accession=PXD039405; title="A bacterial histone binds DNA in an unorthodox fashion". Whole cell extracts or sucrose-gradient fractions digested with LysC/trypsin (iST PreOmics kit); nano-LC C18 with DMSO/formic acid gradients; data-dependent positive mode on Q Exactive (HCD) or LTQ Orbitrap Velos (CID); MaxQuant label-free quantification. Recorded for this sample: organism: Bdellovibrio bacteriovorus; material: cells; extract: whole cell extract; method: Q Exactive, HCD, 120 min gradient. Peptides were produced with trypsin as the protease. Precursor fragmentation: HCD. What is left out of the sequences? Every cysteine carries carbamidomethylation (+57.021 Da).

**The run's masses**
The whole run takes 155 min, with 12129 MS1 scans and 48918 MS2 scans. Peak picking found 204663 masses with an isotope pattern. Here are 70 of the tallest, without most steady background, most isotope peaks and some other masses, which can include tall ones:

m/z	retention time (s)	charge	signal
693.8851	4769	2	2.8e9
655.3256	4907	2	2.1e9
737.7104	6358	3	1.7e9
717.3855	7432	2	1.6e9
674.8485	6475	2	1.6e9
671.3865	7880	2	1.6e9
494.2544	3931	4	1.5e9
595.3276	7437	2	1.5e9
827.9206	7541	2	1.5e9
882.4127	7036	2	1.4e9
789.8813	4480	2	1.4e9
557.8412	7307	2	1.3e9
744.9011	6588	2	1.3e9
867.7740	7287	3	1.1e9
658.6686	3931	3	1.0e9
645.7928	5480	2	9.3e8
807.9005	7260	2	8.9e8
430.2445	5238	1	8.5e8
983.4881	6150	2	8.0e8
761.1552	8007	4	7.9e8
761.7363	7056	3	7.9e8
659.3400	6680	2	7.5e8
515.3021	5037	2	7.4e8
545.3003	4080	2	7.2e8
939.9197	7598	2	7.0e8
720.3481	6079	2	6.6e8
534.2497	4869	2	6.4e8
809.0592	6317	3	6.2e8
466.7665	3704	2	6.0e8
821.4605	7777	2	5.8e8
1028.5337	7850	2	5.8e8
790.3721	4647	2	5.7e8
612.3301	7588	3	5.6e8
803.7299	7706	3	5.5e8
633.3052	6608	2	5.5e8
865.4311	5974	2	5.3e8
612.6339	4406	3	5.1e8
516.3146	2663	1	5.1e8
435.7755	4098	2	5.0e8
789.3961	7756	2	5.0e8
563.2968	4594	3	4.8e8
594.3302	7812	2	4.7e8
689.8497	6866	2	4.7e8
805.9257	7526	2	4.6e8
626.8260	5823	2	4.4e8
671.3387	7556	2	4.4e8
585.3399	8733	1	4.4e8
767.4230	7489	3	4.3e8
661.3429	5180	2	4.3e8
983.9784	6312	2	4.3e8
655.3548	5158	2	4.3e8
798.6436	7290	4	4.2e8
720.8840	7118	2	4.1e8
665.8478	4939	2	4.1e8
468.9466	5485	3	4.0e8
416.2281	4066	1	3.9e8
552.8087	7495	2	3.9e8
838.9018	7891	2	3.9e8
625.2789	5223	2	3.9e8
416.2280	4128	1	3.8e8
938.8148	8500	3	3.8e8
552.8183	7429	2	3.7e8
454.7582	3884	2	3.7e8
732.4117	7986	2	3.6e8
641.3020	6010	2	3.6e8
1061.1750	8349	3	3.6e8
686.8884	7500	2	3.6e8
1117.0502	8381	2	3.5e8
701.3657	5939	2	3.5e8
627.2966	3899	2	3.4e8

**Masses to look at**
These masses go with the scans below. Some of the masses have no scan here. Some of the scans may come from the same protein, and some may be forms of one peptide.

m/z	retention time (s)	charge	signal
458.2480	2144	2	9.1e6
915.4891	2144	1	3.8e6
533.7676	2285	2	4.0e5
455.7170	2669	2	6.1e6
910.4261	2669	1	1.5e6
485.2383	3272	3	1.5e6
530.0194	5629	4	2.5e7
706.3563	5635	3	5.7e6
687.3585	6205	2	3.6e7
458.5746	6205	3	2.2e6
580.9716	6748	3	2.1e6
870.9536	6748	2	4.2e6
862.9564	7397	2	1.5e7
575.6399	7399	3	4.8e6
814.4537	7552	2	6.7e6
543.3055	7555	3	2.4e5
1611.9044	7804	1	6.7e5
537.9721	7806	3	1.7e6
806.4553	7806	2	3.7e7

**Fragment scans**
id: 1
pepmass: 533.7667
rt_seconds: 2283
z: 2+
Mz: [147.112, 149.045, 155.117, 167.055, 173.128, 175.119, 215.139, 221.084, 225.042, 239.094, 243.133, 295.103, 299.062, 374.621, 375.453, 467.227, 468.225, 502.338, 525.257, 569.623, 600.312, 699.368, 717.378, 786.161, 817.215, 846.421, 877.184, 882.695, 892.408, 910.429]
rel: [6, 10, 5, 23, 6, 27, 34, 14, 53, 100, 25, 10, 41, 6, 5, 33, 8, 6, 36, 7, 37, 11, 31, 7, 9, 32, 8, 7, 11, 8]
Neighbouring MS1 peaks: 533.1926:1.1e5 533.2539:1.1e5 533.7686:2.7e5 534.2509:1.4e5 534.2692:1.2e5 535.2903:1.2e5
Fragment ions: y1 = 175.119, y3 = 467.227, y7 = 910.429, b5 = 600.312, b7 = 892.408, prec-NH3++ = 525.257
Likeliest peptide: RLNTDYER [highly likely, 90%]
Protein: Pyruvate, phosphate dikinase (ppdK, Q6MNT6)

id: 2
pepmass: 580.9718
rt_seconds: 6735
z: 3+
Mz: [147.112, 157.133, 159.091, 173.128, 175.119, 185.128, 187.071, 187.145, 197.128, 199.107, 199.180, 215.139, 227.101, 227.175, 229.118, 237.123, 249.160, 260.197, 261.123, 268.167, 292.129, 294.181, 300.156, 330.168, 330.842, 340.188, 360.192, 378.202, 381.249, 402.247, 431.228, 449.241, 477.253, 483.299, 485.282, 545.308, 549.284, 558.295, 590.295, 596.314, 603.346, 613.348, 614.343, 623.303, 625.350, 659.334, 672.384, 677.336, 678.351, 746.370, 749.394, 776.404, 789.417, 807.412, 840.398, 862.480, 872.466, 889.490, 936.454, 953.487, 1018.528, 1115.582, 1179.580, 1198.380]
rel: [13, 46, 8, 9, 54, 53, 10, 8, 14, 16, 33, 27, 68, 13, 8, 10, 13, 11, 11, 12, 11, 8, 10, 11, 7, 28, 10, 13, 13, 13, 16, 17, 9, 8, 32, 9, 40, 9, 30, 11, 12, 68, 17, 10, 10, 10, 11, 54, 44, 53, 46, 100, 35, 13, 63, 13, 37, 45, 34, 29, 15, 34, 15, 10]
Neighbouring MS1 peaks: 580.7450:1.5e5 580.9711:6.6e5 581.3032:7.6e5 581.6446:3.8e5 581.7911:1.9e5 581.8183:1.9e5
Fragment ions: y1 = 175.119, y3 = 402.247, y4 = 549.284, y5 = 677.336, y6 = 840.398, y7 = 953.487, y7++ = 477.253, y9 = 1179.580, y9++ = 590.295, b2 = 185.128, y4-CH4SO = 485.282, y6-CH4SO = 776.404, y7-CH4SO = 889.490, y7-NH3 = 936.454, y8-CH4SO = 1018.528, y9-CH4SO = 1115.582, y9-CH4SO++ = 558.295, b4-H2O = 381.249, a2 = 157.133, internal-PEI = 340.188, internal-ITY-H2O = 360.192, internal-ITY = 378.202, internal-AITY = 449.241
Likeliest peptide: LAITYPEIYQM[Oxidation]QVR [almost certain, 99%]
Protein: Pyruvate, phosphate dikinase (ppdK, Q6MNT6)

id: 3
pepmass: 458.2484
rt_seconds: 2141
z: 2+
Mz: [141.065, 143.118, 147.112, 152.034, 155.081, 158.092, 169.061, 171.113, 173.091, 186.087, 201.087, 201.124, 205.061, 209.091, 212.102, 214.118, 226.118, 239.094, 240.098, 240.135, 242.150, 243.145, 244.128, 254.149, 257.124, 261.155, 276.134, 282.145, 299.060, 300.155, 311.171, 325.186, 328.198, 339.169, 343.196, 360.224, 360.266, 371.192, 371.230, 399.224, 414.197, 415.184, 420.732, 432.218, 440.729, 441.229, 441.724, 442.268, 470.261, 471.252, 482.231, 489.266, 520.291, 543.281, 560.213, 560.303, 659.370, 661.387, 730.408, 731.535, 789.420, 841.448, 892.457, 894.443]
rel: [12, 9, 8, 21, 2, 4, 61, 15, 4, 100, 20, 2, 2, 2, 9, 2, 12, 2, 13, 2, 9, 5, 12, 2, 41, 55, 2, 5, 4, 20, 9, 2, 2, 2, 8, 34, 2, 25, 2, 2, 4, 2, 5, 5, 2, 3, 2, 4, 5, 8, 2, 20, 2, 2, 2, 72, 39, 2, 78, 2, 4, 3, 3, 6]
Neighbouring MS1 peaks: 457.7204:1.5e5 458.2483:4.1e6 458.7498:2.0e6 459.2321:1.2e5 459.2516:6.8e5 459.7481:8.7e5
Fragment ions: y1 = 147.112, y2 = 261.155, y3 = 360.224, y4 = 489.266, y5 = 560.303, y6 = 659.370, y7 = 730.408, b2 = 186.087, b3 = 257.124, y2-H2O = 243.145, y2-NH3 = 244.128, y3-NH3 = 343.196, y4-H2O = 471.252, y5-NH3 = 543.281, y8-NH3 = 841.448, y8-H2O++ = 420.732, b2-NH3 = 169.061, b3-NH3 = 240.098, b4-NH3 = 339.169, a2 = 158.092, internal-AV-CO = 143.118, internal-AV = 171.113, internal-AE-CO = 173.091, internal-AE = 201.087, internal-VN = 214.118, internal-AVA = 242.150, internal-VAE-H2O = 282.145, internal-VAE = 300.155, internal-AVAE = 371.192, internal-VAEV = 399.224, internal-AEVN = 414.197
Likeliest peptide: GQAVAEVNK [almost certain, 99%]
Protein: Pyruvate, phosphate dikinase (ppdK, Q6MNT6)

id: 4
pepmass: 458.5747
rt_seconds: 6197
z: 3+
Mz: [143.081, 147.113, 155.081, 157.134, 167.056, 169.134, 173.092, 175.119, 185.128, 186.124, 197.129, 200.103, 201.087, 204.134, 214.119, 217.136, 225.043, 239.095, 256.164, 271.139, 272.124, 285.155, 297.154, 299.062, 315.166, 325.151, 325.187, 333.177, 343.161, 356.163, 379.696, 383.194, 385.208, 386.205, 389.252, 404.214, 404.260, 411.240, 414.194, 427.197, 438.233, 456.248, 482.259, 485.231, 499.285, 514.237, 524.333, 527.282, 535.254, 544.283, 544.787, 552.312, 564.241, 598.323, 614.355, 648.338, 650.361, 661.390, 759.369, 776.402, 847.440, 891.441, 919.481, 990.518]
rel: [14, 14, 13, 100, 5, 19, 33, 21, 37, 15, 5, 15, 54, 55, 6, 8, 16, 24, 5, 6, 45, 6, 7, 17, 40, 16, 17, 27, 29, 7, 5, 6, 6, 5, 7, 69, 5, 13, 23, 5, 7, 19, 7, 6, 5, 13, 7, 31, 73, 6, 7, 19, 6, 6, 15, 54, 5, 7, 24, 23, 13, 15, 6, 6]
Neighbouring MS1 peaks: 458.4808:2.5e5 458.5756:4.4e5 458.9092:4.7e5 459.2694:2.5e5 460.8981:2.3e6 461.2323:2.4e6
Fragment ions: y1 = 147.113, y2 = 204.134, y3 = 333.177, y4 = 404.214, y5 = 535.254, y6 = 648.338, y7 = 776.402, y8 = 847.440, b2 = 185.128, b3 = 256.164, b4 = 385.208, b5 = 456.248, b6 = 527.282, b7 = 598.323, y2-H2O = 186.124, y3-H2O = 315.166, y4-H2O = 386.205, y7-NH3 = 759.369, y7-H2O++ = 379.696, b5-H2O = 438.233, a2 = 157.134, a6 = 499.285, internal-AA = 143.081, internal-AE-CO = 173.092, internal-AQ = 200.103, internal-AE = 201.087, internal-AAA = 214.119, internal-AAQ = 271.139, internal-AEA = 272.124, internal-AEAA = 343.161
Likeliest peptide: AIAEAAAQLMAEGK [almost certain, 99%]
Protein: Pyruvate, phosphate dikinase (ppdK, Q6MNT6)

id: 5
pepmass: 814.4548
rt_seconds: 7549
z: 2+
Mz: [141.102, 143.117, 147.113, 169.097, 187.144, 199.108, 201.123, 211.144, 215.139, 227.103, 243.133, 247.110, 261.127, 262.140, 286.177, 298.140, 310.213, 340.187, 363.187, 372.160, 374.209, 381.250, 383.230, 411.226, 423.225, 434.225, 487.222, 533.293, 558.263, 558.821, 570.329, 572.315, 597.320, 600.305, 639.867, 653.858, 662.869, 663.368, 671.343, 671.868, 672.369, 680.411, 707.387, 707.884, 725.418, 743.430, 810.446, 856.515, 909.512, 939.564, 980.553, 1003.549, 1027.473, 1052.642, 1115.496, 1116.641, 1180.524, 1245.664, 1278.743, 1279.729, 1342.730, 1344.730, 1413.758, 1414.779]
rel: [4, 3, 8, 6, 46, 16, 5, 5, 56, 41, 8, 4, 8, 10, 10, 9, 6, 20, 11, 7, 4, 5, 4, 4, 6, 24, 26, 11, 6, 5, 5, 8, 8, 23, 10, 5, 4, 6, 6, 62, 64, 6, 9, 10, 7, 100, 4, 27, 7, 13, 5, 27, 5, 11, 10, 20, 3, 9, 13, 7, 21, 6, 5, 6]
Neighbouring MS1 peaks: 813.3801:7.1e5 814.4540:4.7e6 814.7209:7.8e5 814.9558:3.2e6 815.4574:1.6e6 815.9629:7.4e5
Fragment ions: y1 = 147.113, y2 = 262.140, y3 = 363.187, y4 = 434.225, y5 = 533.293, y7 = 743.430, y8 = 856.515, y9 = 1003.549, y10 = 1116.641, y10++ = 558.821, y12 = 1342.730, y12++ = 671.868, y13 = 1413.758, y13++ = 707.387, b2 = 215.139, b3 = 286.177, b4 = 383.230, y7-H2O = 725.418, y10-CH4SO = 1052.642, y12-CH4SO++ = 639.867, y12-H2O++ = 662.869, a2 = 187.144, internal-AP-CO = 141.102, internal-AP = 169.097, internal-PE-CO = 199.108, internal-IP = 211.144, internal-PE = 227.103, internal-EI = 243.133, internal-IM[Oxidation] = 261.127, internal-APE = 298.140, internal-PLV = 310.213, internal-PEI = 340.187, internal-IM[Oxidation]I = 374.209, internal-PLVA = 381.250, internal-LAPE = 411.226, internal-PEIM[Oxidation] = 487.222, internal-PLVATD = 597.320, internal-PEIM[Oxidation]I = 600.305, y12-H2O++ isotope = 663.368, y12++ isotope = 672.369, y13++ isotope = 707.884
Likeliest peptide: TLAPEIM[Oxidation]IPLVATDK [almost certain, 99%]
Protein: Pyruvate, phosphate dikinase (ppdK, Q6MNT6)

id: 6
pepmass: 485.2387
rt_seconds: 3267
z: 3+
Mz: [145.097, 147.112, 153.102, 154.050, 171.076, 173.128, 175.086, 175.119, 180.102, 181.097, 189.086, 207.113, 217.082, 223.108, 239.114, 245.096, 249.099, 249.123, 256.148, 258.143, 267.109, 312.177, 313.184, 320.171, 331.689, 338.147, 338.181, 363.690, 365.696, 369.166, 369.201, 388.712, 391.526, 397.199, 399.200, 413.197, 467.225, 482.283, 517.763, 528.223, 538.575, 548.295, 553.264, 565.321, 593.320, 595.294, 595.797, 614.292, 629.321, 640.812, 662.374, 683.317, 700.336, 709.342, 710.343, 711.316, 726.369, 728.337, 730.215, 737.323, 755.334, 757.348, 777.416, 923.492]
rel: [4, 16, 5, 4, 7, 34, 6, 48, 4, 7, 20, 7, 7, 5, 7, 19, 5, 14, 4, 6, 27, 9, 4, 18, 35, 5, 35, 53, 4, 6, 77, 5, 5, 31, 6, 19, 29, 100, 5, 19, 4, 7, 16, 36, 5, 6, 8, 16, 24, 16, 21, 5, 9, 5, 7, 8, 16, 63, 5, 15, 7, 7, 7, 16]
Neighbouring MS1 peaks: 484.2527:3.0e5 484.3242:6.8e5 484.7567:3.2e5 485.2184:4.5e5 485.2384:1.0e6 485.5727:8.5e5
Fragment ions: y1 = 175.119, y2 = 312.177, y3 = 369.201, y4 = 482.283, y5 = 629.321, y6 = 726.369, y6++ = 363.690, b3 = 338.181, b4 = 467.225, b5 = 614.292, b6 = 728.337, b7++ = 413.197, y5-CH4SO = 565.321, y6-CH4SO = 662.374, y6-NH3 = 709.342, y6-CH4SO++ = 331.689, b3-H2O = 320.171, b6-NH3 = 711.316, a2 = 173.128, internal-HE-CO = 239.114, internal-PM[Oxidation] = 245.096, internal-HE-H2O = 249.099, internal-HE = 267.109, internal-HEFN = 528.223
Likeliest peptide: SLHEFNPM[Oxidation]LGHR [almost certain, 99%]
Protein: Pyruvate, phosphate dikinase (ppdK, Q6MNT6)

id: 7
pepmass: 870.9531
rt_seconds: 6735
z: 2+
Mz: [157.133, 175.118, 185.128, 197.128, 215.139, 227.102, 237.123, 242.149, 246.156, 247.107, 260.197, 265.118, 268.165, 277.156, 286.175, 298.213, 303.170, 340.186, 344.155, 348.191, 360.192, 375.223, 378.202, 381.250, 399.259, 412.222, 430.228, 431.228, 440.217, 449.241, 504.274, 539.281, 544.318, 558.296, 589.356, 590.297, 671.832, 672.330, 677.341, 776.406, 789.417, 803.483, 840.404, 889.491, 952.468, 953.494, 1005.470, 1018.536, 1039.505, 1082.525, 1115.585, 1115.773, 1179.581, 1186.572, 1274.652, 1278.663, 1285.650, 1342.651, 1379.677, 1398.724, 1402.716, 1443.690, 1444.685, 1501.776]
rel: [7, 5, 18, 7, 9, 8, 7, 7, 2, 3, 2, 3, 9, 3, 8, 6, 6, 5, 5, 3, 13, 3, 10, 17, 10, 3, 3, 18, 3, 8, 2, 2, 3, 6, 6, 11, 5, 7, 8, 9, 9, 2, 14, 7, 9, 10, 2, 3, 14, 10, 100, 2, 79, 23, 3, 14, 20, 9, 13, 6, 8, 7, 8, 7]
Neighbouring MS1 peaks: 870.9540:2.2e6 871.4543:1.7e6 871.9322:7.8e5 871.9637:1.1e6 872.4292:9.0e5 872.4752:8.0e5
The same neutral mass as scan 2, at another charge and at about the same time. The peaks in common include that scan's b2, y1, y5, y6, y7, y9 and y9++.
Fragment ions: y1 = 175.118, y5 = 677.341, y6 = 840.404, y7 = 953.494, y8 = 1082.525, y9 = 1179.581, y9++ = 590.297, y10 = 1342.651, y10++ = 671.832, y11 = 1443.690, b2 = 185.128, b3 = 298.213, b4 = 399.259, y6-CH4SO = 776.406, y7-CH4SO = 889.491, y8-CH4SO = 1018.536, y9-CH4SO = 1115.585, y9-CH4SO++ = 558.296, b4-H2O = 381.250, b5-H2O = 544.318, a2 = 157.133, internal-AIT-H2O = 268.165, internal-AIT = 286.175, internal-PEI = 340.186, internal-ITY-H2O = 360.192, internal-ITY = 378.202, internal-AITY = 449.241, y10++ isotope = 672.330, y11 isotope = 1444.685
Likeliest peptide: LAITYPEIYQM[Oxidation]QVR [almost certain, 99%]
Protein: Pyruvate, phosphate dikinase (ppdK, Q6MNT6)

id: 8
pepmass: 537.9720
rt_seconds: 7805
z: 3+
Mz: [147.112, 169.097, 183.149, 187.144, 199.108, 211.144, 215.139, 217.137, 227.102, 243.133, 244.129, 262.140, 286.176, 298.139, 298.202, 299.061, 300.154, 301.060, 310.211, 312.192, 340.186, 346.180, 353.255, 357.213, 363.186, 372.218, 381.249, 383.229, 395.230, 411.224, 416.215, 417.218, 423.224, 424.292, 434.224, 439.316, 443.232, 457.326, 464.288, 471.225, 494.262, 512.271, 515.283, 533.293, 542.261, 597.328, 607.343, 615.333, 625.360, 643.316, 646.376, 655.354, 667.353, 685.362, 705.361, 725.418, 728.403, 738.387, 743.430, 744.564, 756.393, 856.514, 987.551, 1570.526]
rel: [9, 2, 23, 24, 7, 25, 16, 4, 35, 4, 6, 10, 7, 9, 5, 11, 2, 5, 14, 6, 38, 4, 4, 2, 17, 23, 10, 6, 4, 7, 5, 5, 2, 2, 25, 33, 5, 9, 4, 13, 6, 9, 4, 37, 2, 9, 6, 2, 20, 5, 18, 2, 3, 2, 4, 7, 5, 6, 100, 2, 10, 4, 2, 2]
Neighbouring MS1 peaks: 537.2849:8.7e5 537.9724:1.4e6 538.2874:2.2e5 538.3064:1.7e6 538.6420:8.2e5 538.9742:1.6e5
Against scan 5, this peptide measures about 16.00 Da lighter. Recurring here: that scan's b4, y1, y2, y3, y4, y5, y7 and y8. Shifted by that mass: that scan's y9 to 987.551.
Fragment ions: y1 = 147.112, y2 = 262.140, y3 = 363.186, y4 = 434.224, y5 = 533.293, y6 = 646.376, y7 = 743.430, y7++ = 372.218, y8 = 856.514, y9 = 987.551, b2 = 215.139, b3 = 286.176, b4 = 383.229, b5 = 512.271, b6 = 625.360, b7 = 756.393, y2-H2O = 244.129, y4-H2O = 416.215, y5-H2O = 515.283, y7-H2O = 725.418, y12-NH3++ = 655.354, b5-H2O = 494.262, b6-H2O = 607.343, b7-H2O = 738.387, a2 = 187.144, a7 = 728.403, internal-AP = 169.097, internal-IP-CO = 183.149, internal-PE-CO = 199.108, internal-IP = 211.144, internal-PE = 227.102, internal-EI = 243.133, internal-APE = 298.139, internal-PLV = 310.211, internal-PEI = 340.186, internal-PLVA = 381.249, internal-LAPE = 411.224, internal-PEIM = 471.225, internal-PLVATD = 597.328
Likeliest peptide: TLAPEIMIPLVATDK [almost certain, 99%]
Protein: Pyruvate, phosphate dikinase (ppdK, Q6MNT6)

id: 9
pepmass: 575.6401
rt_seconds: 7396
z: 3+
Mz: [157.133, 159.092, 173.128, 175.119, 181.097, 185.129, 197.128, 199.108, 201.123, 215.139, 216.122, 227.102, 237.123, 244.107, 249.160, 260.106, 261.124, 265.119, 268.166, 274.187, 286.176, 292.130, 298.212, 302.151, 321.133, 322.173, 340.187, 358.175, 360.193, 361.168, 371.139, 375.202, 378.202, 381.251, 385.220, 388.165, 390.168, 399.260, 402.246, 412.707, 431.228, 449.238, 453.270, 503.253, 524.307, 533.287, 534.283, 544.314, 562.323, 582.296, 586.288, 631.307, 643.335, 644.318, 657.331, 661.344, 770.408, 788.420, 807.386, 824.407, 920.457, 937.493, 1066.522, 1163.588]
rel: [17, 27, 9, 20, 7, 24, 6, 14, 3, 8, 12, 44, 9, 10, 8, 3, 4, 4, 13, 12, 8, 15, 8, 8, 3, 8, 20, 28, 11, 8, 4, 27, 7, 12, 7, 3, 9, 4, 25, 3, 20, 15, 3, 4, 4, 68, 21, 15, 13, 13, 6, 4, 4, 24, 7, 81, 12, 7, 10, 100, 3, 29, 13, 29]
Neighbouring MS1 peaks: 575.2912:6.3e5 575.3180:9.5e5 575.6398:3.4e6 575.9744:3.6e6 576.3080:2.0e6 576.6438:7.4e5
Compared with scan 7, the neutral mass is about 15.99 Da lighter. Shared peaks include that scan's b2, b3, b4 and y1. Shifted by that mass, divided by the ion's charge: that scan's y5 to 661.344, y6 to 824.407, y7 to 937.493, y9 to 1163.588, y9++ to 582.296.
Fragment ions: y1 = 175.119, y2 = 274.187, y3 = 402.246, y4 = 533.287, y5 = 661.344, y6 = 824.407, y6++ = 412.707, y7 = 937.493, y9 = 1163.588, y9++ = 582.296, b2 = 185.129, b3 = 298.212, b4 = 399.260, b5 = 562.323, b7 = 788.420, y3-NH3 = 385.220, y5-NH3 = 644.318, y6-NH3 = 807.386, y7-NH3 = 920.457, b4-H2O = 381.251, b5-H2O = 544.314, b7-H2O = 770.408, a2 = 157.133, internal-IT-H2O = 197.128, internal-PE-CO = 199.108, internal-IT = 215.139, internal-PE = 227.102, internal-TY-CO = 237.123, internal-QM = 260.106, internal-YP = 261.124, internal-TY = 265.119, internal-AIT-H2O = 268.166, internal-AIT = 286.176, internal-YQ = 292.130, internal-PEI = 340.187, internal-ITY-H2O = 360.193, internal-ITY = 378.202, internal-QMQ = 388.165, internal-YPE = 390.168, internal-AITY = 449.238, internal-YPEI = 503.253, internal-PEIYQ = 631.307
Likeliest peptide: LAITYPEIYQMQVR [almost certain, 99%]
Protein: Pyruvate, phosphate dikinase (ppdK, Q6MNT6)

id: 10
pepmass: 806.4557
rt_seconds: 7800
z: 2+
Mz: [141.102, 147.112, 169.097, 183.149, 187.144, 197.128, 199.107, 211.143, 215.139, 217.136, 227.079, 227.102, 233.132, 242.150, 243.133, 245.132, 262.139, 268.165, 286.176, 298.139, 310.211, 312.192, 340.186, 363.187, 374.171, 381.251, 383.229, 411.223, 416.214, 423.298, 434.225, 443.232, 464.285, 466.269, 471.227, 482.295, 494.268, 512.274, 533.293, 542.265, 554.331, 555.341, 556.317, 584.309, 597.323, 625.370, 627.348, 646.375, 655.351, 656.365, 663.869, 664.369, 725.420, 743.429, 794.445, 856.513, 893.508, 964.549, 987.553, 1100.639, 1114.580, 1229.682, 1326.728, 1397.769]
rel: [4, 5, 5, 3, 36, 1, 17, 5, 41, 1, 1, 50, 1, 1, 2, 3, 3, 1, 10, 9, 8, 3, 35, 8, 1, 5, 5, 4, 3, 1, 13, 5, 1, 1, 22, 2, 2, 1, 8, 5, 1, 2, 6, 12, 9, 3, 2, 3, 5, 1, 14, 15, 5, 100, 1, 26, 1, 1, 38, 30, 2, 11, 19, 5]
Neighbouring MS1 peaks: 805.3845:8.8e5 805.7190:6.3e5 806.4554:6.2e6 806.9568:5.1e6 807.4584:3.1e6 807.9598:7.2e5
The same neutral mass as scan 8, at another charge and at about the same time. Recurring here: scan 8's y2, y3, y4, y5, y6, y7, y8 and y9.
Fragment ions: y1 = 147.112, y2 = 262.139, y3 = 363.187, y4 = 434.225, y5 = 533.293, y6 = 646.375, y7 = 743.429, y8 = 856.513, y9 = 987.553, y10 = 1100.639, y11 = 1229.682, y12 = 1326.728, y12++ = 663.869, y13 = 1397.769, b2 = 215.139, b3 = 286.176, b4 = 383.229, b5 = 512.274, y4-H2O = 416.214, y7-H2O = 725.420, y12-NH3++ = 655.351, b2-H2O = 197.128, b3-H2O = 268.165, a2 = 187.144, internal-AP-CO = 141.102, internal-AP = 169.097, internal-IP-CO = 183.149, internal-PE-CO = 199.107, internal-IP = 211.143, internal-IM-CO = 217.136, internal-PE = 227.102, internal-EI = 243.133, internal-IM = 245.132, internal-APE = 298.139, internal-PLV = 310.211, internal-PEI = 340.186, internal-EIM = 374.171, internal-PLVA = 381.251, internal-LAPE = 411.223, internal-IPLV = 423.298, internal-PEIM = 471.227, internal-PLVAT = 482.295, internal-PEIMI = 584.309, internal-PLVATD = 597.323, y12++ isotope = 664.369
Likeliest peptide: TLAPEIMIPLVATDK [almost certain, 99%]
Protein: Pyruvate, phosphate dikinase (ppdK, Q6MNT6)

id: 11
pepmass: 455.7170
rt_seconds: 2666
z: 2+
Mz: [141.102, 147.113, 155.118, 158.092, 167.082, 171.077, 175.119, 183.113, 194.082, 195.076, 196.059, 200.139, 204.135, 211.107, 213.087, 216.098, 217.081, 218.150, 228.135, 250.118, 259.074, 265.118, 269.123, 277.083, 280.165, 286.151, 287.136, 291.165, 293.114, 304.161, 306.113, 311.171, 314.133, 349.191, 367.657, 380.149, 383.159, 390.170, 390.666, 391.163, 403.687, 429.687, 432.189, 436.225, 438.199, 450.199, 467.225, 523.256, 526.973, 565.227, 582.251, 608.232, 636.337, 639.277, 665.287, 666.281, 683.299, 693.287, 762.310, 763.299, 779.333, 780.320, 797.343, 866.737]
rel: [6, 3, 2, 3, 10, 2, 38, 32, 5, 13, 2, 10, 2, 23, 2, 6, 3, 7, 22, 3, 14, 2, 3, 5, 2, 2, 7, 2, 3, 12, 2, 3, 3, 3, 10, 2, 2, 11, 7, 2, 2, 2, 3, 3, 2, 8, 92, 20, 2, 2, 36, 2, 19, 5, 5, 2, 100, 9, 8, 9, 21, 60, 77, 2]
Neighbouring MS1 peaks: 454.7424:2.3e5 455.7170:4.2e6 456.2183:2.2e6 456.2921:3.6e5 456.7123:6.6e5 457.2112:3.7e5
Fragment ions: y1 = 175.119, y2 = 304.161, y3 = 467.225, y4 = 582.251, y5 = 683.299, y6 = 797.343, b2 = 228.135, y1-NH3 = 158.092, y2-H2O = 286.151, y2-NH3 = 287.136, y3-NH3 = 450.199, y4-NH3 = 565.227, y5-H2O = 665.287, y6-H2O = 779.333, y6-NH3 = 780.320, y6-H2O++ = 390.170, y6-NH3++ = 390.666, b2-NH3 = 211.107, b3-H2O = 311.171, a2 = 200.139, internal-NT = 216.098, internal-TD = 217.081, internal-YE-CO = 265.118, internal-YE = 293.114
Likeliest peptide: LNTDYER [almost certain, 99%]
Protein: Pyruvate, phosphate dikinase (ppdK, Q6MNT6)
Probable co-eluting peptide: EM[Oxidation]ISSMAK [z=2] - y1 = 147.113, y2 = 218.150, b2 = 277.083, y3 = 349.191, y4 = 436.225, y5 = 523.256, y6 = 636.337

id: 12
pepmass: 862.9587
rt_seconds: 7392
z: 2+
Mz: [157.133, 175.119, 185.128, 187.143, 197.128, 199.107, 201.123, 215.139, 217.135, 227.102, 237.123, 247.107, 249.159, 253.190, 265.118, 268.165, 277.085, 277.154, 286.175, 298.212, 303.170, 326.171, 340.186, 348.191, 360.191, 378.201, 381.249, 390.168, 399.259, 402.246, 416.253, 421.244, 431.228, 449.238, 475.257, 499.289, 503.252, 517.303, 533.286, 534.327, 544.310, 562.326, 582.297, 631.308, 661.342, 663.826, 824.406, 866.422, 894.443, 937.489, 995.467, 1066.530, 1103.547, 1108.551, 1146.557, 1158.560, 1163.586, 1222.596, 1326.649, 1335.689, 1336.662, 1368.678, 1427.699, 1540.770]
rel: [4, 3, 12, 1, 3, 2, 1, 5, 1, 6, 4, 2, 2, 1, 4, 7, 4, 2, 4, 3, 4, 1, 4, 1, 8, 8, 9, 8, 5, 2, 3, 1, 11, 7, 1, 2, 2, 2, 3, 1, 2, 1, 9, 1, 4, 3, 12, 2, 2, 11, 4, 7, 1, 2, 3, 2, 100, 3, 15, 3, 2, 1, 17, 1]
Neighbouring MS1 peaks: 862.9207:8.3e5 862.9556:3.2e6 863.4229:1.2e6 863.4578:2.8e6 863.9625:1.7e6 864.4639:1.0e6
The same neutral mass as scan 9, in a different charge state and at about the same time. Shared peaks include scan 9's y1, y3, y4, y5, y6, y7, y9 and y9++.
Fragment ions: y1 = 175.119, y3 = 402.246, y4 = 533.286, y5 = 661.342, y6 = 824.406, y7 = 937.489, y8 = 1066.530, y9 = 1163.586, y9++ = 582.297, y10 = 1326.649, y10++ = 663.826, y11 = 1427.699, y12 = 1540.770, b2 = 185.128, b3 = 298.212, b4 = 399.259, b5 = 562.326, y9-NH3 = 1146.557, b4-H2O = 381.249, b5-H2O = 544.310, a2 = 157.133, a5 = 534.327, internal-IT-CO = 187.143, internal-IT-H2O = 197.128, internal-PE-CO = 199.107, internal-IT = 215.139, internal-PE = 227.102, internal-TY-CO = 237.123, internal-TY-H2O = 247.107, internal-IY-CO = 249.159, internal-TY = 265.118, internal-AIT-H2O = 268.165, internal-IY = 277.154, internal-AIT = 286.175, internal-PEI = 340.186, internal-ITY-H2O = 360.191, internal-ITY = 378.201, internal-YPE = 390.168, internal-AITY = 449.238, internal-ITYP = 475.257, internal-YPEI = 503.252, internal-PEIYQ = 631.308
Likeliest peptide: LAITYPEIYQMQVR [almost certain, 99%]
Protein: Pyruvate, phosphate dikinase (ppdK, Q6MNT6)

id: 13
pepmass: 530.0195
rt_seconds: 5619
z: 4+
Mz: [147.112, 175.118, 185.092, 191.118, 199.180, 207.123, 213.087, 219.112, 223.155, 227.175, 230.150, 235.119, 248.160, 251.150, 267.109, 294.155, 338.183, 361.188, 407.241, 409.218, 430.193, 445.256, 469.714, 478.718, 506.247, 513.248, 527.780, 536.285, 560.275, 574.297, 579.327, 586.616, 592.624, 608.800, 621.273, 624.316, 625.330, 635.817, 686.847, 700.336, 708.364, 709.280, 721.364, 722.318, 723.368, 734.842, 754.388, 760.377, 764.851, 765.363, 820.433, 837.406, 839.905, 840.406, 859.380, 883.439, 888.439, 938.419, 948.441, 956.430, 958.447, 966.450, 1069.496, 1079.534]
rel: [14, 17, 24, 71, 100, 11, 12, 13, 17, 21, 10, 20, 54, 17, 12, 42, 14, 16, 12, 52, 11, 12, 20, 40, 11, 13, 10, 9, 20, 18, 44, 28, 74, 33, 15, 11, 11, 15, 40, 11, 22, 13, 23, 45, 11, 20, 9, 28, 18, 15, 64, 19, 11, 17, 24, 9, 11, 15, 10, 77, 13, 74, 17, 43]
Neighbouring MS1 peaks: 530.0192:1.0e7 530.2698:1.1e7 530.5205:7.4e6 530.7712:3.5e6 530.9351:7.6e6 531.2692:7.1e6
Fragment ions: y1 = 147.112, y2 = 248.160, y4 = 506.247, y5 = 621.273, y6 = 722.318, y7 = 859.380, y7++ = 430.193, y8 = 956.430, y8++ = 478.718, y12++ = 734.842, y14++ = 839.905, y14+++ = 560.275, y15++ = 888.439, y15+++ = 592.624, b2 = 227.175, y2-H2O = 230.150, y8-H2O = 938.419, y8-H2O++ = 469.714, a2 = 199.180, internal-PPLH = 445.256, internal-HEFV = 513.248, internal-PPLHE = 574.297, internal-PLHEF = 624.316, internal-PHTDEE = 709.280, internal-PPLHEF = 721.364, y14++ isotope = 840.406
Likeliest peptide: LLDPPLHEFVPHTDEETK [almost certain, 99%]
Protein: Pyruvate, phosphate dikinase (ppdK, Q6MNT6)

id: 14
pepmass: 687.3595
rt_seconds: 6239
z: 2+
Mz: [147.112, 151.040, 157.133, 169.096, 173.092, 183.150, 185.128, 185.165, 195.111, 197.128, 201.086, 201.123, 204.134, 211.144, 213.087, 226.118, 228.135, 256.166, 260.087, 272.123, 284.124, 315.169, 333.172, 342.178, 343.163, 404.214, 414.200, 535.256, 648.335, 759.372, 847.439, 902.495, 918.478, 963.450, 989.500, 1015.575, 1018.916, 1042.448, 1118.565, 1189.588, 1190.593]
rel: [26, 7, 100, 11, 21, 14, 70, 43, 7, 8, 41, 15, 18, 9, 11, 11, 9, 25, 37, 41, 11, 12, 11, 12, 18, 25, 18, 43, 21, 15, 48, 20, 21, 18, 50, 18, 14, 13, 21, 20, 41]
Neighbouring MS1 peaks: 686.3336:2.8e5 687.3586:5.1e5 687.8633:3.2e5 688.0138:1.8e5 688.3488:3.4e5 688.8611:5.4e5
The same neutral mass as scan 4, at another charge. The peaks in common include scan 4's b3, y1, y2, y3, y4, y5, y6 and y8.
Fragment ions: y1 = 147.112, y2 = 204.134, y3 = 333.172, y4 = 404.214, y5 = 535.256, y6 = 648.335, y8 = 847.439, y9 = 918.478, y10 = 989.500, y11 = 1118.565, y12 = 1189.588, b2 = 185.128, b3 = 256.166, y3-H2O = 315.169, y7-NH3 = 759.372, a2 = 157.133, internal-AE-CO = 173.092, internal-AE = 201.086, internal-AEA = 272.123, internal-AAAQ = 342.178, internal-AEAA = 343.163
Likeliest peptide: AIAEAAAQLMAEGK [almost certain, 99%]
Protein: Pyruvate, phosphate dikinase (ppdK, Q6MNT6)

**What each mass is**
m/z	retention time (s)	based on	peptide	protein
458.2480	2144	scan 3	GQAVAEVNK	ppdK
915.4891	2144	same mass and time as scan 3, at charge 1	GQAVAEVNK	ppdK
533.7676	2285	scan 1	RLNTDYER	ppdK
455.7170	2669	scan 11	LNTDYER	ppdK
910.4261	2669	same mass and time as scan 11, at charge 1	LNTDYER	ppdK
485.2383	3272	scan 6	SLHEFNPM[Oxidation]LGHR	ppdK
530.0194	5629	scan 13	LLDPPLHEFVPHTDEETK	ppdK
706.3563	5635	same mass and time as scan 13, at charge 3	LLDPPLHEFVPHTDEETK	ppdK
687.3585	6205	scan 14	AIAEAAAQLMAEGK	ppdK
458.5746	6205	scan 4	AIAEAAAQLMAEGK	ppdK
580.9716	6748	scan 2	LAITYPEIYQM[Oxidation]QVR	ppdK
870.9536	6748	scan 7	LAITYPEIYQM[Oxidation]QVR	ppdK
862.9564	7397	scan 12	LAITYPEIYQMQVR	ppdK
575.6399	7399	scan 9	LAITYPEIYQMQVR	ppdK
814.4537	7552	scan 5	TLAPEIM[Oxidation]IPLVATDK	ppdK
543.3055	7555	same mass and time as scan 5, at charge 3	TLAPEIM[Oxidation]IPLVATDK	ppdK
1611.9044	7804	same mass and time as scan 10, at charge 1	TLAPEIMIPLVATDK	ppdK
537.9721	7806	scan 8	TLAPEIMIPLVATDK	ppdK
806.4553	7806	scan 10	TLAPEIMIPLVATDK	ppdK

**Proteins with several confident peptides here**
- Scans 1, 2, 3, 4, 5, 6, 7, 8, 9, 10, 11, 12, 13 and 14: 8 peptides of Pyruvate, phosphate dikinase (ppdK, Q6MNT6). These scans cover residues 645-662, 667-674, 681-692, 696-738 and 745-753 of its 903 residues.